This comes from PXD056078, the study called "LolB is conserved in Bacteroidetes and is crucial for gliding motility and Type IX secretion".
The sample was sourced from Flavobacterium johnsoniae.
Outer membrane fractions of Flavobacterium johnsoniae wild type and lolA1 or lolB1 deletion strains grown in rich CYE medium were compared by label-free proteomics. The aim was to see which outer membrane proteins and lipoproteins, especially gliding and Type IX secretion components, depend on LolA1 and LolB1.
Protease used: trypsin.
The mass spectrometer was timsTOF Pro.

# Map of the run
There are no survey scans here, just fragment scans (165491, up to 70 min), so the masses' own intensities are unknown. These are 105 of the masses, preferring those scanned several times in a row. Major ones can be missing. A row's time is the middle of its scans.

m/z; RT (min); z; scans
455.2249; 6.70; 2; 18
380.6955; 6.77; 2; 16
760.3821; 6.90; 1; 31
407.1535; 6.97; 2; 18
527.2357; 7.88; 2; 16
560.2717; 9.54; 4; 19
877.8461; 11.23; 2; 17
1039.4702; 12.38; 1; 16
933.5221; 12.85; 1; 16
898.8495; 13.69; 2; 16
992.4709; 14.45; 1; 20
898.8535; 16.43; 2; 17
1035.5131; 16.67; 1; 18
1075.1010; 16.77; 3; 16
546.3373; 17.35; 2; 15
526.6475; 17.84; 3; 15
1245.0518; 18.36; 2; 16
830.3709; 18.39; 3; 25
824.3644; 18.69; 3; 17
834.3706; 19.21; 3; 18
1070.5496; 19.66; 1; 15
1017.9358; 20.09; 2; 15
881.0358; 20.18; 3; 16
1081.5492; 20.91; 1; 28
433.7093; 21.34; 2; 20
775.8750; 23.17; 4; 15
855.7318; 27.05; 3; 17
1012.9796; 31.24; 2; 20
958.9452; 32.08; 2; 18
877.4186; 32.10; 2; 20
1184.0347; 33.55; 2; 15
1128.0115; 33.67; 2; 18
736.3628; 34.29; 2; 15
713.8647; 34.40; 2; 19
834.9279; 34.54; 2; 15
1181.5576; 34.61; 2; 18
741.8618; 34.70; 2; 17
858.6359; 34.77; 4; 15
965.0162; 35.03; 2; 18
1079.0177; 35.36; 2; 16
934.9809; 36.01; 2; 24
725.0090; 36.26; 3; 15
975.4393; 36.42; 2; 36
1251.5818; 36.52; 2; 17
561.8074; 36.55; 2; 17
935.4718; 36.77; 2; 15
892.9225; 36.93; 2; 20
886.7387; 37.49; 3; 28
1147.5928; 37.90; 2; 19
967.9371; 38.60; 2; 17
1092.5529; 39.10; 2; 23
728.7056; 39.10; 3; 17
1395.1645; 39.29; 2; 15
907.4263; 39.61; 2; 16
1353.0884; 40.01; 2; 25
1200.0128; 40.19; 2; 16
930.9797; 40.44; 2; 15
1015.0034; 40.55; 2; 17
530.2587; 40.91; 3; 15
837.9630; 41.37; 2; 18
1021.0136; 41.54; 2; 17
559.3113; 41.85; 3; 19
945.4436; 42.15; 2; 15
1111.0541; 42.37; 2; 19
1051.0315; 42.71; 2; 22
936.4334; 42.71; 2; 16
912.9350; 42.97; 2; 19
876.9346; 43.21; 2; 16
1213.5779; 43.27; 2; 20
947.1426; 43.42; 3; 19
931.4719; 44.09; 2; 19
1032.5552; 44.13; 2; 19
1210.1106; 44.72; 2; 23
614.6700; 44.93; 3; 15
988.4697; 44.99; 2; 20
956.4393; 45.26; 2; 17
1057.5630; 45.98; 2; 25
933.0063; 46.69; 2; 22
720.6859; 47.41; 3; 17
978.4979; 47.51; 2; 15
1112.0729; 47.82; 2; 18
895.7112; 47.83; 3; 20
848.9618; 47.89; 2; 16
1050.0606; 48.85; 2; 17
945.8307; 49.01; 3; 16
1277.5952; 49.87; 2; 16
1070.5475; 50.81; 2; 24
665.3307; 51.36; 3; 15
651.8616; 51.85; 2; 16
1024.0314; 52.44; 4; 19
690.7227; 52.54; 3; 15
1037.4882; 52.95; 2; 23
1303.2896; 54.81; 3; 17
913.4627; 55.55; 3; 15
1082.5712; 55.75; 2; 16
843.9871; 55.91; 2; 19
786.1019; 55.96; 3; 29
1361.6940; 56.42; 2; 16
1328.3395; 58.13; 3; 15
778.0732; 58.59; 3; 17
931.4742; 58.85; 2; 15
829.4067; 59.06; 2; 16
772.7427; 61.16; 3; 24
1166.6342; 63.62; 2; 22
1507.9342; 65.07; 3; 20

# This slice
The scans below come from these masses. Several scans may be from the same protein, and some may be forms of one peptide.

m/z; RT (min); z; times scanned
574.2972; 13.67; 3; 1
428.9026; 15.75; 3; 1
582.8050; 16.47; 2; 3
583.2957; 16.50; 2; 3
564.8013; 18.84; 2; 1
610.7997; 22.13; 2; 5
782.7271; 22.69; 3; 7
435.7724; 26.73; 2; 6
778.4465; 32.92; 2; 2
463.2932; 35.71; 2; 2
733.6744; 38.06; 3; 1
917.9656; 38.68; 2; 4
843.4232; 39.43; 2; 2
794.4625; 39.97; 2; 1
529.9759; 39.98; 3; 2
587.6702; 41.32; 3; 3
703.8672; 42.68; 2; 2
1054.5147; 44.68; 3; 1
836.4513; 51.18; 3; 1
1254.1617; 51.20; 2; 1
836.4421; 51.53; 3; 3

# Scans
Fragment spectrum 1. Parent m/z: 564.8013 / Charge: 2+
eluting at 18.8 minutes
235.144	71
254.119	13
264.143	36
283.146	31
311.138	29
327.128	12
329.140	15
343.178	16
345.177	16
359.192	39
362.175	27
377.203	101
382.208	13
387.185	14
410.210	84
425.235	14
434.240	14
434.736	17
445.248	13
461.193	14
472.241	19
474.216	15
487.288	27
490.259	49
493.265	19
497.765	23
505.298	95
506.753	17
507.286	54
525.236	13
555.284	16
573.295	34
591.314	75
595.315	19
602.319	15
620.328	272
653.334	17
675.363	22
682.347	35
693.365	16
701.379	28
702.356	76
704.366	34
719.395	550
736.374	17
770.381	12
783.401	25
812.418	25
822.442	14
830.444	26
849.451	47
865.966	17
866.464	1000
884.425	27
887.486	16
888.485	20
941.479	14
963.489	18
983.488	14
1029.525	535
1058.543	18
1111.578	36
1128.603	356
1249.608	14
Rank 1: VYFVDKTEK
Match confidence: 99%
Next best: none in contention
From: DEAD-box ATP-dependent RNA helicase RhpA (Fjoh_4573, A5FB52)
Identified fragments:
y3	377.203
y4	505.298
y5	620.328
y6	719.395
y7	866.464
y8	1029.525
b3	410.210
y3-H2O	359.192
y4-H2O	487.288
y5-H2O	602.319
y6-H2O	701.379
y8-NH3²⁺	506.753
a2	235.144
a3	382.208
prec	1128.603
internal YF-CO	283.146
internal YF	311.138
internal DKT	345.177
internal FVD	362.175
internal YFVD	525.236

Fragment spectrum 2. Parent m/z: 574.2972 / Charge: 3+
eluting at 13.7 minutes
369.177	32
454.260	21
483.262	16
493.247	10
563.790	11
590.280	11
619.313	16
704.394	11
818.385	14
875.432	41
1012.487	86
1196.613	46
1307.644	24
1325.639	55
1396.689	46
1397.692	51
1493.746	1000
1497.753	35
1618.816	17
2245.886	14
Rank 1: NIPAEAIHGDKSQNAR
Match confidence: 90%
Next best: none in contention
From: DEAD-box ATP-dependent RNA helicase RhpA (Fjoh_4573, A5FB52)
Identified fragments:
y8	875.432
y9	1012.487
y11	1196.613
y12	1325.639
y13	1396.689
y14	1493.746
y12-H2O	1307.644
internal PAEA	369.177
y13 iso1	1397.692

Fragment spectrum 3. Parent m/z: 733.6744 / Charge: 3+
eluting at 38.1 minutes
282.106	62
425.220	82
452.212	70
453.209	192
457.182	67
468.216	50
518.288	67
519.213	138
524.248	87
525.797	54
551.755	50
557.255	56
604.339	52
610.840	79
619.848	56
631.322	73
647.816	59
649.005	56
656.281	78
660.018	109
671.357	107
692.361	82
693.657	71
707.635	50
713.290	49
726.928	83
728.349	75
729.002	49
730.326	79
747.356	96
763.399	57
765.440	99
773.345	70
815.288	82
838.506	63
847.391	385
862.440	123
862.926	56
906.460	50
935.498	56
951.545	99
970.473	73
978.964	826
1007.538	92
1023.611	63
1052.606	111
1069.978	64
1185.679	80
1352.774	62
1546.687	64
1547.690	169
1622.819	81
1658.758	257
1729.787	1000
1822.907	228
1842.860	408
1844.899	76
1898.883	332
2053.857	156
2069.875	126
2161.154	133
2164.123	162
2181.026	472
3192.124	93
Rank 1: AGNGGIAISFC(+57.02)GKDEEPYWK
Match confidence: 90%
Next best: none in contention
From: DEAD-box ATP-dependent RNA helicase RhpA (Fjoh_4573, A5FB52)
Identified fragments:
y10²⁺	656.281
y12²⁺	773.345
y13	1658.758
y14	1729.787
y15	1842.860
y17²⁺	978.964
b6-NH3	453.209
b7-NH3	524.248
b15-H2O²⁺	730.326

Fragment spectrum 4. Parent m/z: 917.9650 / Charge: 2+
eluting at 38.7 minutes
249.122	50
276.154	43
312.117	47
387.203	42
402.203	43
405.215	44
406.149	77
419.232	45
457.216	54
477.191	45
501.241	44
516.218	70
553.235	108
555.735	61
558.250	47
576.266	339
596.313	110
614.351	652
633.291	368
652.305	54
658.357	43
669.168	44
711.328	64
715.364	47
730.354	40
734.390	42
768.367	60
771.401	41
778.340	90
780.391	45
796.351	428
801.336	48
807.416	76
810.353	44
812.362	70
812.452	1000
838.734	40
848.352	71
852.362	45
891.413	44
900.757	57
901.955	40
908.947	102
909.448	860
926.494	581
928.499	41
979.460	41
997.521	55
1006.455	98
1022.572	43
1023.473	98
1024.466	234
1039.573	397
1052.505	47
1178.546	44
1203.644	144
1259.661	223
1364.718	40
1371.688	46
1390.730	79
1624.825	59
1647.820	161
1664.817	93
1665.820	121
Rank 1: AVFEEGYLNPTPIQEK
Match confidence: 99%
Next best: none in contention
From: DEAD-box ATP-dependent RNA helicase RhpA (Fjoh_4573, A5FB52)
Identified fragments:
y2	276.154
y5	614.351
y7	812.452
y8	926.494
y9	1039.573
y11	1259.661
y14	1664.817
b5	576.266
b6	633.291
b7	796.351
b9	1023.473
y12-NH3	1371.688
b5-H2O	558.250
b7-H2O	778.340
b9-NH3	1006.455
y14 iso1	1665.820

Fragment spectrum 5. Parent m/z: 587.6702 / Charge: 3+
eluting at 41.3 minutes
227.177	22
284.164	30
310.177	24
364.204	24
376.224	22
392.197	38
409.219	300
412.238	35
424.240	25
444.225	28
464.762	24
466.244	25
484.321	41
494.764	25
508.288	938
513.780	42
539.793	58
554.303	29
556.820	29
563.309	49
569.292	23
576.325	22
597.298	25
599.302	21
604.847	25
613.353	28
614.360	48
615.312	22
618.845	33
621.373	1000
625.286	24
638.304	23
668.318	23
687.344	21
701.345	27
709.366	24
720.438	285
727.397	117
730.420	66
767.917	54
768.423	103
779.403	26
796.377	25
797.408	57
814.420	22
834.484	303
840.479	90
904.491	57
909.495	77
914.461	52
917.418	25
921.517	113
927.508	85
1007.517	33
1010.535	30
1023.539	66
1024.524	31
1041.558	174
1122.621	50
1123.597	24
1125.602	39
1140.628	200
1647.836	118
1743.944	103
Rank 1: LIKEENLSNVLVFSR
Match confidence: 99%
Next best: none in contention
From: DEAD-box ATP-dependent RNA helicase RhpA (Fjoh_4573, A5FB52)
Identified fragments:
y3	409.219
y4	508.288
y5	621.373
y6	720.438
y7	834.484
y8	921.517
y13²⁺	767.917
b2	227.177
b4	484.321
b5	613.353
b6	727.397
b6²⁺	364.204
b7	840.479
b8	927.508
b9	1041.558
b10	1140.628
y3-NH3	392.197
y8-NH3	904.491
b7-NH3²⁺	412.238
b8-H2O	909.495
b9-H2O	1023.539
b9-NH3	1024.524
b10-H2O	1122.621
b10-NH3	1123.597
b11-NH3²⁺	618.845

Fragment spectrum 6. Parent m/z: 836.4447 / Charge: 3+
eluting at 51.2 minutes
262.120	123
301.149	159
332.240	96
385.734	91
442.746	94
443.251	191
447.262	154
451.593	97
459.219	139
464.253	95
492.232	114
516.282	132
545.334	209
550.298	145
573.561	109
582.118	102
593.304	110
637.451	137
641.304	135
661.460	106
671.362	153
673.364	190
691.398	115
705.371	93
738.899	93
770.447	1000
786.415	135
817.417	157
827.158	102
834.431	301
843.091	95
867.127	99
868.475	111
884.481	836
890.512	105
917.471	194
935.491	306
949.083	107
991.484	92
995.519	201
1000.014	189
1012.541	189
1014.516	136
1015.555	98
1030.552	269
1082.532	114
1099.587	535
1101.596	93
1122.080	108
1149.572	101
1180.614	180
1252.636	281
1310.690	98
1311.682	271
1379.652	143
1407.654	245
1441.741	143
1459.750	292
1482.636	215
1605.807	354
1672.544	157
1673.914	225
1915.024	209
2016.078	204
Rank 1: YTNLTQLTIFGGVSQNPQVDALK
Match confidence: 99%
Next best: none in contention
From: DEAD-box ATP-dependent RNA helicase RhpA (Fjoh_4573, A5FB52)
Identified fragments:
y5	545.334
y7	770.447
y8	884.481
y8²⁺	442.746
y9	1012.541
y10	1099.587
y10²⁺	550.298
y14	1459.750
y16	1673.914
y18	1915.024
y19	2016.078
b5	593.304
b7	834.431
b8	935.491
b11	1252.636
y9-NH3	995.519
y10-NH3	1082.532
y11-H2O	1180.614
y14-H2O	1441.741
y19-NH3²⁺	1000.014
b7-NH3	817.417
b8-H2O	917.471
b9-H2O	1030.552
b15-H2O	1605.807
internal FGG	262.120
internal GGVS	301.149

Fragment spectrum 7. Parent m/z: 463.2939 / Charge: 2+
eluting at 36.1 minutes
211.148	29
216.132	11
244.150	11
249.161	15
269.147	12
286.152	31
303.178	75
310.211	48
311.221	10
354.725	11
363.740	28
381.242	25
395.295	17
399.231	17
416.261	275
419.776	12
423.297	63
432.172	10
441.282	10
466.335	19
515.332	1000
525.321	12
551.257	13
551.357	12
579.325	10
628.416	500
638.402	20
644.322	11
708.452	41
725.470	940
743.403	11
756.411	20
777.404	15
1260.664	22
Rank 1: SIPIVLAGR
Match confidence: 99%
Next best: none in contention
From: DEAD-box ATP-dependent RNA helicase RhpA (Fjoh_4573, A5FB52)
Identified fragments:
y3	303.178
y4	416.261
y5	515.332
y6	628.416
y7	725.470
y8²⁺	419.776
y3-NH3	286.152
y4-NH3	399.231
y7-NH3²⁺	354.725
internal PIV	310.211
internal IPIV	423.297
internal PIVLAG	551.357

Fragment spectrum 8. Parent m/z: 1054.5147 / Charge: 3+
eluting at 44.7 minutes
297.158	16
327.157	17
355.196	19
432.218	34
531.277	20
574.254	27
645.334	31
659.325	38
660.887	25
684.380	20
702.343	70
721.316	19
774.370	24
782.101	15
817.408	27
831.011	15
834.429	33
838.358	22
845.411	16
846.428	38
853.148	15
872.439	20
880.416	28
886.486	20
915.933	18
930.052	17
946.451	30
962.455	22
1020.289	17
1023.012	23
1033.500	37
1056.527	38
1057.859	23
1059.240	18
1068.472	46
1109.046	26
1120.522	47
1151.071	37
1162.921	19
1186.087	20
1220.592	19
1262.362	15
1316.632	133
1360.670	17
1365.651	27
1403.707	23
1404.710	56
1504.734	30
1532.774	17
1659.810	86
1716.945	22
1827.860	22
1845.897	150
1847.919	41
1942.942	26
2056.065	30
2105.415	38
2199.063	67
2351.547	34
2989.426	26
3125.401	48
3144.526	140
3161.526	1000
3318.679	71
Rank 1: ELAEMFLQDPEKVEVSPVSSTAENVEQR
Match confidence: 99%
Next best: none in contention
From: DEAD-box ATP-dependent RNA helicase RhpA (Fjoh_4573, A5FB52)
Identified fragments:
y3	432.218
y5	645.334
y6	774.370
y7	845.411
y8	946.451
y9	1033.500
y10	1120.522
y12	1316.632
y13²⁺	702.343
b5	574.254
b6	721.316
b8	962.455
b14	1659.810
b16	1845.897
b17	1942.942
b25²⁺	1365.651
b16-H2O	1827.860
b19-NH3²⁺	1056.527
b20-NH3	2199.063
b22-NH3²⁺	1186.087
prec	3161.526
internal PEK	355.196

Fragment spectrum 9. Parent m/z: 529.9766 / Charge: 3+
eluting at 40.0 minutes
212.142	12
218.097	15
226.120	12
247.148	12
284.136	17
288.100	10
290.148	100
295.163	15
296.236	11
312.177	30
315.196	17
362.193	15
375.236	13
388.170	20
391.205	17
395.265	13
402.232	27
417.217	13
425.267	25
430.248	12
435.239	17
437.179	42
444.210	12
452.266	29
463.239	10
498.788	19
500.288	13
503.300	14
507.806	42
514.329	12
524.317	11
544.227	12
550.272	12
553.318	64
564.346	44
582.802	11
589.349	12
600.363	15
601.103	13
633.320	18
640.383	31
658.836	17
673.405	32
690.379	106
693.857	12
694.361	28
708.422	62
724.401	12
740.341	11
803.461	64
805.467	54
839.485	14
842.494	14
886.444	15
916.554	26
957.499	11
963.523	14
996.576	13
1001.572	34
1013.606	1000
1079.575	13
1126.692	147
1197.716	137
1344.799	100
Rank 1: TAAFAIPIIHQLHR
Match confidence: 99%
Next best: none in contention
From: DEAD-box ATP-dependent RNA helicase RhpA (Fjoh_4573, A5FB52)
Identified fragments:
y2	312.177
y3	425.267
y4	553.318
y5	690.379
y6	803.461
y6²⁺	402.232
y7	916.554
y8	1013.606
y9	1126.692
y10	1197.716
y11	1344.799
y12²⁺	708.422
b4	391.205
y8-NH3	996.576
y8-NH3²⁺	498.788
b3-H2O	226.120
internal AIPI	395.265
internal PIIHQ	589.349

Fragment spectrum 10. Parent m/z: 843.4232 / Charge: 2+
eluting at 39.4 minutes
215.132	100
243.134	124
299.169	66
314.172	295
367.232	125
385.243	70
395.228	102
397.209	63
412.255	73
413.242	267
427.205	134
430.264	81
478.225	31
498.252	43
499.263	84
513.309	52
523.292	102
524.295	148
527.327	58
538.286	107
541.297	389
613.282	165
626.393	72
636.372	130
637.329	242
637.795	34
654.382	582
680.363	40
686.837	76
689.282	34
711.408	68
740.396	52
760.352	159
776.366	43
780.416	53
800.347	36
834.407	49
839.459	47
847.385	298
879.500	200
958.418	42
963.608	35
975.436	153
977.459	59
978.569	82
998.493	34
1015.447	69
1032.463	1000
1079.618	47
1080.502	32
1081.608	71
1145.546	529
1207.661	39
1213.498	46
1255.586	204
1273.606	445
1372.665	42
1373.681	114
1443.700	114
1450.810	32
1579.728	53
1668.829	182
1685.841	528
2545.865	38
Rank 1: ELAVQIGQSFDTYSK
Match confidence: 99%
Next best: none in contention
From: DEAD-box ATP-dependent RNA helicase RhpA (Fjoh_4573, A5FB52)
Identified fragments:
y3	397.209
y4	498.252
y5	613.282
y6	760.352
y7	847.385
y8	975.436
y9	1032.463
y10	1145.546
y11	1273.606
y12	1372.665
y12²⁺	686.837
y13	1443.700
b2	243.134
b3	314.172
b4	413.242
b5	541.297
b6	654.382
b7	711.408
b8	839.459
y8-NH3	958.418
y9-NH3	1015.447
y11-H2O	1255.586
b4-H2O	395.228
b5-H2O	523.292
b6-H2O	636.372
a4	385.243
prec-H2O²⁺	834.407
prec	1685.841
internal AVQ	299.169
internal LAVQ	412.255

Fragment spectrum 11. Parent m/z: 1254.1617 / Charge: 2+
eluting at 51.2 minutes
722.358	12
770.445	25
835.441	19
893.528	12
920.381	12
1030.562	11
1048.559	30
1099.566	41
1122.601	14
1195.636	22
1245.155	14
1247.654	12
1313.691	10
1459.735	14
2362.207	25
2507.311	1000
The same neutral mass as scan 6, at another charge and at about the same time. The peaks in common include scan 6's y7, y10 and y14.
Rank 1: YTNLTQLTIFGGVSQNPQVDALK
Match confidence: 60%
Next best: none in contention
From: DEAD-box ATP-dependent RNA helicase RhpA (Fjoh_4573, A5FB52), if the peptide is right
Identified fragments:
y7	770.445
y10	1099.566
y14	1459.735
b9	1048.559
b10	1195.636
b9-H2O	1030.562
prec-H2O²⁺	1245.155
prec	2507.311

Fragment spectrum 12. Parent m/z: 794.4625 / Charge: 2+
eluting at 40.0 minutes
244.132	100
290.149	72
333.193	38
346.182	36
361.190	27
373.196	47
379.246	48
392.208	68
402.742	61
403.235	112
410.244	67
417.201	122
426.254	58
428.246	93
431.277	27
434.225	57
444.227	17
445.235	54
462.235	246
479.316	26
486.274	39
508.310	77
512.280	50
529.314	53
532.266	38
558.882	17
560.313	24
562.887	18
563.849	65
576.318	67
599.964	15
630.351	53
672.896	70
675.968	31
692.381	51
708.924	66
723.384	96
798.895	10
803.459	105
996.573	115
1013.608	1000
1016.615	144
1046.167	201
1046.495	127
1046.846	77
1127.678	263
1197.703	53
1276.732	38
Same neutral mass as scan 9, at another charge and at about the same time. The peaks in common include that scan's y6, y8 and y10.
Rank 1: TAAFAIPIIHQLHR
Match confidence: 90%
Next best: none in contention
From: DEAD-box ATP-dependent RNA helicase RhpA (Fjoh_4573, A5FB52)
Identified fragments:
y6	803.459
y8	1013.608
y9²⁺	563.849
y10	1197.703
y11²⁺	672.896
b3	244.132
b5	462.235
b12	1276.732
y8-NH3	996.573
b5-H2O	444.227
b12-NH3²⁺	630.351
internal AAF	290.149
internal AFAI	403.235

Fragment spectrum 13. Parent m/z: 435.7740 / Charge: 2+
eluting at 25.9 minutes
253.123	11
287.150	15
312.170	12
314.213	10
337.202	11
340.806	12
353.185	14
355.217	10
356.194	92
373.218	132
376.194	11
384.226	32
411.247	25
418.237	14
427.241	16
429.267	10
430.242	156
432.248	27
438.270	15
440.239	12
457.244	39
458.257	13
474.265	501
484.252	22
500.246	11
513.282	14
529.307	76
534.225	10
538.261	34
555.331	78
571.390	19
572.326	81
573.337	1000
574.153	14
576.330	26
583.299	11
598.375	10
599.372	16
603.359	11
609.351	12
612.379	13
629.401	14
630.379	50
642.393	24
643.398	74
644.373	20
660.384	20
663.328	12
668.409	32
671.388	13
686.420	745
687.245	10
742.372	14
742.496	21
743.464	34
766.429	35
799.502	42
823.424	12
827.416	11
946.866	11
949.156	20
Rank 1: ALIVTPTR
Match confidence: 99%
Next best: none in contention
From: DEAD-box ATP-dependent RNA helicase RhpA (Fjoh_4573, A5FB52)
Identified fragments:
y3	373.218
y4	474.265
y5	573.337
y6	686.420
y7	799.502
y3-NH3	356.194
y4-NH3	457.244
y5-H2O	555.331
y6-H2O	668.409

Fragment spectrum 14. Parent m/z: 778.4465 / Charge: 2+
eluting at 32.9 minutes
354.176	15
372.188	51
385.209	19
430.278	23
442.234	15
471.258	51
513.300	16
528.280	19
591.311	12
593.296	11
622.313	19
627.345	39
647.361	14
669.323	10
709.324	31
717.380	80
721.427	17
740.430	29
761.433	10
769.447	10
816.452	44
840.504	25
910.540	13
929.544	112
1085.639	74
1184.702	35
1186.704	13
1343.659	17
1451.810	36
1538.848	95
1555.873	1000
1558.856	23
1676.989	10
Rank 1: NKEVGVLVATDIAAR
Match confidence: 99%
Next best: none in contention
From: DEAD-box ATP-dependent RNA helicase RhpA (Fjoh_4573, A5FB52)
Identified fragments:
y4	430.278
y7	717.380
y8	816.452
y9	929.544
y11	1085.639
y12	1184.702
y14²⁺	721.427
b3	372.188
b4	471.258
b5	528.280
b6	627.345
b7	740.430
b9	910.540
b3-H2O	354.176
b13-NH3²⁺	647.361
prec-H2O²⁺	769.447
prec	1555.873
internal EVGV	385.209

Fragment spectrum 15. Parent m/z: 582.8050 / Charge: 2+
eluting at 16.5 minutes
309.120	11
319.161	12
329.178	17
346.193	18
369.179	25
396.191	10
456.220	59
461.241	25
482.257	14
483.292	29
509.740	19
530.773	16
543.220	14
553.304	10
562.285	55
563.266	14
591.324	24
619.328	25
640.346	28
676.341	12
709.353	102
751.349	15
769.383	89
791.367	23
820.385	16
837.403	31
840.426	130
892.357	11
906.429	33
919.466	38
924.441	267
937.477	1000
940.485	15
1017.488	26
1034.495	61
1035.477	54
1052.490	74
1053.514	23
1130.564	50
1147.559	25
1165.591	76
Against scan 2, the neutral mass is about 556.27 Da lighter. Moved by the same mass: scan 2's y8 to 319.161 (y3 here), y9 to 456.220 (y4 here), y11 to 640.346 (y6 here), y12 to 769.383 (y7 here), y13 to 840.426 (y8 here).
Rank 1: NIPAEAIHGDK
Match confidence: 99%
Next best: none in contention
From: DEAD-box ATP-dependent RNA helicase RhpA (Fjoh_4573, A5FB52)
Identified fragments:
y3	319.161
y4	456.220
y6	640.346
y7	769.383
y8	840.426
y9	937.477
y9-H2O	919.466
internal PAEA	369.179

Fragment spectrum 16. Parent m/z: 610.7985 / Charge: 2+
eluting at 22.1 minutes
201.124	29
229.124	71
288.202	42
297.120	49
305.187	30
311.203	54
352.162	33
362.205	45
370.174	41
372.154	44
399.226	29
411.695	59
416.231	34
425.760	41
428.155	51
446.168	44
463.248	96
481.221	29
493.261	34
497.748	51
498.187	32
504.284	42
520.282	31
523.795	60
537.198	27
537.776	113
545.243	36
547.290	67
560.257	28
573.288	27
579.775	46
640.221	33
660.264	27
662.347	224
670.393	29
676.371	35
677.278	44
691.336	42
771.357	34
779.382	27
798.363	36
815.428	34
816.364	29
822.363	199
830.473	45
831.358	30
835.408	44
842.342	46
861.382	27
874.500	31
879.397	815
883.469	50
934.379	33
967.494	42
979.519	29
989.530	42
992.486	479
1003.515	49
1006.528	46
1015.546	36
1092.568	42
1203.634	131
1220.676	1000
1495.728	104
Rank 1: DLIGC(+57.02)AQTGTGK
Match confidence: 99%
Next best: none in contention
From: DEAD-box ATP-dependent RNA helicase RhpA (Fjoh_4573, A5FB52)
Identified fragments:
y3	305.187
y4	362.205
y5	463.248
y7	662.347
y8	822.363
y8²⁺	411.695
y9	879.397
y10	992.486
b4	399.226
y6-H2O	573.288
y9-H2O	861.382
a2	201.124

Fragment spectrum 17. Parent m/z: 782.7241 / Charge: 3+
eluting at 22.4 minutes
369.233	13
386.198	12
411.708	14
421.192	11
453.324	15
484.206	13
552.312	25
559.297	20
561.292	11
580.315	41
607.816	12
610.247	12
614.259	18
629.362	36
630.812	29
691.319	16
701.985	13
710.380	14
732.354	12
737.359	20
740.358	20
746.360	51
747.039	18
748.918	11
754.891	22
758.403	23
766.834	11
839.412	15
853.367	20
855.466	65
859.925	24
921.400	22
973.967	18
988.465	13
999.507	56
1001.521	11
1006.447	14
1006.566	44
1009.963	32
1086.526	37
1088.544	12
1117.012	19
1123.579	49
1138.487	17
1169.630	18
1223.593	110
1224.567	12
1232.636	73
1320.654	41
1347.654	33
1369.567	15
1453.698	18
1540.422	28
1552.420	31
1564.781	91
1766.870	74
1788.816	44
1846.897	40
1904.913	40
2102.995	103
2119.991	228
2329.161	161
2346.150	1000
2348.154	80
Rank 1: IITDHPYPWHSGSPEAGEKPK
Match confidence: 99%
Next best: none in contention
From: DEAD-box ATP-dependent RNA helicase RhpA (Fjoh_4573, A5FB52)
Identified fragments:
y6	629.362
y7	758.403
y8	855.466
y10	999.507
y11	1086.526
y12	1223.593
y16	1766.870
y18²⁺	1009.963
y19	2119.991
b5	580.315
b9	1123.579
b10²⁺	630.812
b11	1347.654
b13²⁺	746.360
b16	1788.816
b19	2102.995
b7-H2O²⁺	411.708
b13-H2O²⁺	737.359
a5	552.312
prec	2346.150
internal PEAGE	484.206

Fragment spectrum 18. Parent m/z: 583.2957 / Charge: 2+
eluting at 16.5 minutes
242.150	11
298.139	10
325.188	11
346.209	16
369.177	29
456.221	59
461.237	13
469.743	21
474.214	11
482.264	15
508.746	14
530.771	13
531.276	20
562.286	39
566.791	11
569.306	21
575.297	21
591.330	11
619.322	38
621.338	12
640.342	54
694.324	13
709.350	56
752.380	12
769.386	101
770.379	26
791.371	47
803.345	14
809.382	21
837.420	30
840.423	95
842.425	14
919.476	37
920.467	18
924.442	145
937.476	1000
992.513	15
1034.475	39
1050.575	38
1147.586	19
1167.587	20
Rank 1: DIPAEAIHGDK
Match confidence: 99%
Next best: none in contention
From: DEAD-box ATP-dependent RNA helicase RhpA (Fjoh_4573, A5FB52) (or a close relative)
Identified fragments:
y4	456.221
y5	569.306
y6	640.342
y7	769.386
y8	840.423
y9	937.476
internal PAE	298.139
internal PAEA	369.177
internal PAEAI	482.264
internal PAEAIH	619.322

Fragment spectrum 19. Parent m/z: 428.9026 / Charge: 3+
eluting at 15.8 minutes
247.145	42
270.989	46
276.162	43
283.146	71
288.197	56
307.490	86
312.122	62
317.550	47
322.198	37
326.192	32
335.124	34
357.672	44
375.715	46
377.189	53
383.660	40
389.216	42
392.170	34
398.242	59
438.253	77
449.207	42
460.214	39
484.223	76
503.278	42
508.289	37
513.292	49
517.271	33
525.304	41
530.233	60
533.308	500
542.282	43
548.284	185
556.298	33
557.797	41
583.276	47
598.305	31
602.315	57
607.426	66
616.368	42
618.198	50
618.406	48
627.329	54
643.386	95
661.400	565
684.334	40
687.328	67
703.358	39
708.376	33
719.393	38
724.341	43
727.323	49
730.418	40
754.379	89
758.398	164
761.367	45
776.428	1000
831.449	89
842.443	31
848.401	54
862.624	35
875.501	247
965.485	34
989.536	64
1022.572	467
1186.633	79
Against scan 1, this peptide measures about 156.10 Da heavier. Shifted by that mass: that scan's y3 to 533.308 (y4 here), y4 to 661.400 (y5 here), y5 to 776.428 (y6 here), y6 to 875.501 (y7 here), y7 to 1022.572 (y8 here).
Rank 1: VYFVDKTEKR
Match confidence: 99%
Next best: none in contention
From: DEAD-box ATP-dependent RNA helicase RhpA (Fjoh_4573, A5FB52)
Identified fragments:
y4	533.308
y5	661.400
y6	776.428
y7	875.501
y7²⁺	438.253
y8	1022.572
y5-H2O	643.386
y5-H2O²⁺	322.198
y8-NH3²⁺	503.278
internal FV	247.145

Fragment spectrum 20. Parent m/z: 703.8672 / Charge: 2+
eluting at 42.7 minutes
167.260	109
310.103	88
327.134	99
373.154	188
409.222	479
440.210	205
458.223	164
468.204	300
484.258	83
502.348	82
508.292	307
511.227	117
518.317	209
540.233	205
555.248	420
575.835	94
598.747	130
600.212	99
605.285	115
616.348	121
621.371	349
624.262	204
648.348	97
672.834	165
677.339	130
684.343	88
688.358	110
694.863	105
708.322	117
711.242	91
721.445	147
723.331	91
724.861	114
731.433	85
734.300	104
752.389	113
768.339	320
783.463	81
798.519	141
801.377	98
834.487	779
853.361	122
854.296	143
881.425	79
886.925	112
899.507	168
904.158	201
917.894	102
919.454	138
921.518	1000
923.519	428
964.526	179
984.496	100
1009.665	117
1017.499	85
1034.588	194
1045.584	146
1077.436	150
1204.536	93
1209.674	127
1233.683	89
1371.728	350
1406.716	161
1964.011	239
Against scan 5, this peptide measures about 354.27 Da lighter. The peaks in common include scan 5's y3, y4, y5, y7 and y8.
Rank 1: EENLSNVLVFSR
Match confidence: 99%
Next best: none in contention
From: DEAD-box ATP-dependent RNA helicase RhpA (Fjoh_4573, A5FB52)
Identified fragments:
y3	409.222
y4	508.292
y5	621.371
y7	834.487
y8	921.518
y9	1034.588
b4-H2O	468.204
b5-H2O	555.248
b7-H2O	768.339
b8-H2O	881.425
prec-H2O²⁺	694.863

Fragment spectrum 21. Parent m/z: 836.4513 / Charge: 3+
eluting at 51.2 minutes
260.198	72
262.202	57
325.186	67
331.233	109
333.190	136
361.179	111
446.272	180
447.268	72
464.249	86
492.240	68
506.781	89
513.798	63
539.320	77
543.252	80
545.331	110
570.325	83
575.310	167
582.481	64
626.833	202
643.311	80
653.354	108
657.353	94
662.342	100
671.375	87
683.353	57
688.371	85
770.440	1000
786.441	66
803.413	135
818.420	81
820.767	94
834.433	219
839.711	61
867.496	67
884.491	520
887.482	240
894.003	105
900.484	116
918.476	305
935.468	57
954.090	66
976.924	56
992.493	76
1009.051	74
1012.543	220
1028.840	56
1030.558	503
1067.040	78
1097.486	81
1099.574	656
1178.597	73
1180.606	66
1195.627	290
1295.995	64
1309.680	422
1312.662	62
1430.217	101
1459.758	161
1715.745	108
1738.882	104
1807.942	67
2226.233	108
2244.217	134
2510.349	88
The same precursor as scan 6 and at about the same time. The peaks in common include that scan's b7, y5, y7, y8, y9, y10 and y14.
Rank 1: YTNLTQLTIFGGVSQNPQVDALK
Match confidence: 90%
Next best: none in contention
From: DEAD-box ATP-dependent RNA helicase RhpA (Fjoh_4573, A5FB52)
Identified fragments:
y2	260.198
y3	331.233
y5	545.331
y7	770.440
y8	884.491
y9	1012.543
y9²⁺	506.781
y10	1099.574
y13	1312.662
y14	1459.758
y17²⁺	894.003
b4	492.240
b7	834.433
b8	935.468
b10	1195.627
b12	1309.680
b9-H2O	1030.558
b10-NH3	1178.597
a4	464.249
internal PQV	325.186

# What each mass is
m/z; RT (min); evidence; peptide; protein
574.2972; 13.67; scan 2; NIPAEAIHGDKSQNAR; DEAD-box ATP-dependent RNA helicase RhpA (A5FB52)
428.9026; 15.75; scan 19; VYFVDKTEKR; DEAD-box ATP-dependent RNA helicase RhpA (A5FB52)
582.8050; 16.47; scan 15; NIPAEAIHGDK; DEAD-box ATP-dependent RNA helicase RhpA (A5FB52)
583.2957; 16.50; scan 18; DIPAEAIHGDK; DEAD-box ATP-dependent RNA helicase RhpA (A5FB52) (or a close relative)
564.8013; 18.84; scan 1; VYFVDKTEK; DEAD-box ATP-dependent RNA helicase RhpA (A5FB52)
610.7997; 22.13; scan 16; DLIGC(+57.02)AQTGTGK; DEAD-box ATP-dependent RNA helicase RhpA (A5FB52)
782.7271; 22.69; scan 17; IITDHPYPWHSGSPEAGEKPK; DEAD-box ATP-dependent RNA helicase RhpA (A5FB52)
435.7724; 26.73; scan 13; ALIVTPTR; DEAD-box ATP-dependent RNA helicase RhpA (A5FB52)
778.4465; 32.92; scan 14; NKEVGVLVATDIAAR; DEAD-box ATP-dependent RNA helicase RhpA (A5FB52)
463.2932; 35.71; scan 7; SIPIVLAGR; DEAD-box ATP-dependent RNA helicase RhpA (A5FB52)
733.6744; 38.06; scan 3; AGNGGIAISFC(+57.02)GKDEEPYWK; DEAD-box ATP-dependent RNA helicase RhpA (A5FB52)
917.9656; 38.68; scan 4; AVFEEGYLNPTPIQEK; DEAD-box ATP-dependent RNA helicase RhpA (A5FB52)
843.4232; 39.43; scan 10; ELAVQIGQSFDTYSK; DEAD-box ATP-dependent RNA helicase RhpA (A5FB52)
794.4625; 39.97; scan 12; TAAFAIPIIHQLHR; DEAD-box ATP-dependent RNA helicase RhpA (A5FB52)
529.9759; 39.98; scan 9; TAAFAIPIIHQLHR; DEAD-box ATP-dependent RNA helicase RhpA (A5FB52)
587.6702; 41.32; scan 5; LIKEENLSNVLVFSR; DEAD-box ATP-dependent RNA helicase RhpA (A5FB52)
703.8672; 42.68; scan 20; EENLSNVLVFSR; DEAD-box ATP-dependent RNA helicase RhpA (A5FB52)
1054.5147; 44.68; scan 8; ELAEMFLQDPEKVEVSPVSSTAENVEQR; DEAD-box ATP-dependent RNA helicase RhpA (A5FB52)
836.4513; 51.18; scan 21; YTNLTQLTIFGGVSQNPQVDALK; DEAD-box ATP-dependent RNA helicase RhpA (A5FB52)
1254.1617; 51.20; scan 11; YTNLTQLTIFGGVSQNPQVDALK (uncertain); DEAD-box ATP-dependent RNA helicase RhpA (A5FB52), if the peptide is right
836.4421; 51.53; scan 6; YTNLTQLTIFGGVSQNPQVDALK; DEAD-box ATP-dependent RNA helicase RhpA (A5FB52)

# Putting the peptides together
- Scans 1, 2, 3, 4, 5, 6, 7, 8, 9, 10, 12, 13, 14, 15, 16, 17, 18, 19, 20 and 21: 18 peptides of DEAD-box ATP-dependent RNA helicase RhpA (Fjoh_4573, A5FB52). These scans cover residues 15-65, 78-123, 196-233, 239-253, 269-284, 293-307, 339-358 and 370-390 of its 415 residues. 1 of the peptides could also come from a close relative. Scan 11 may belong here too.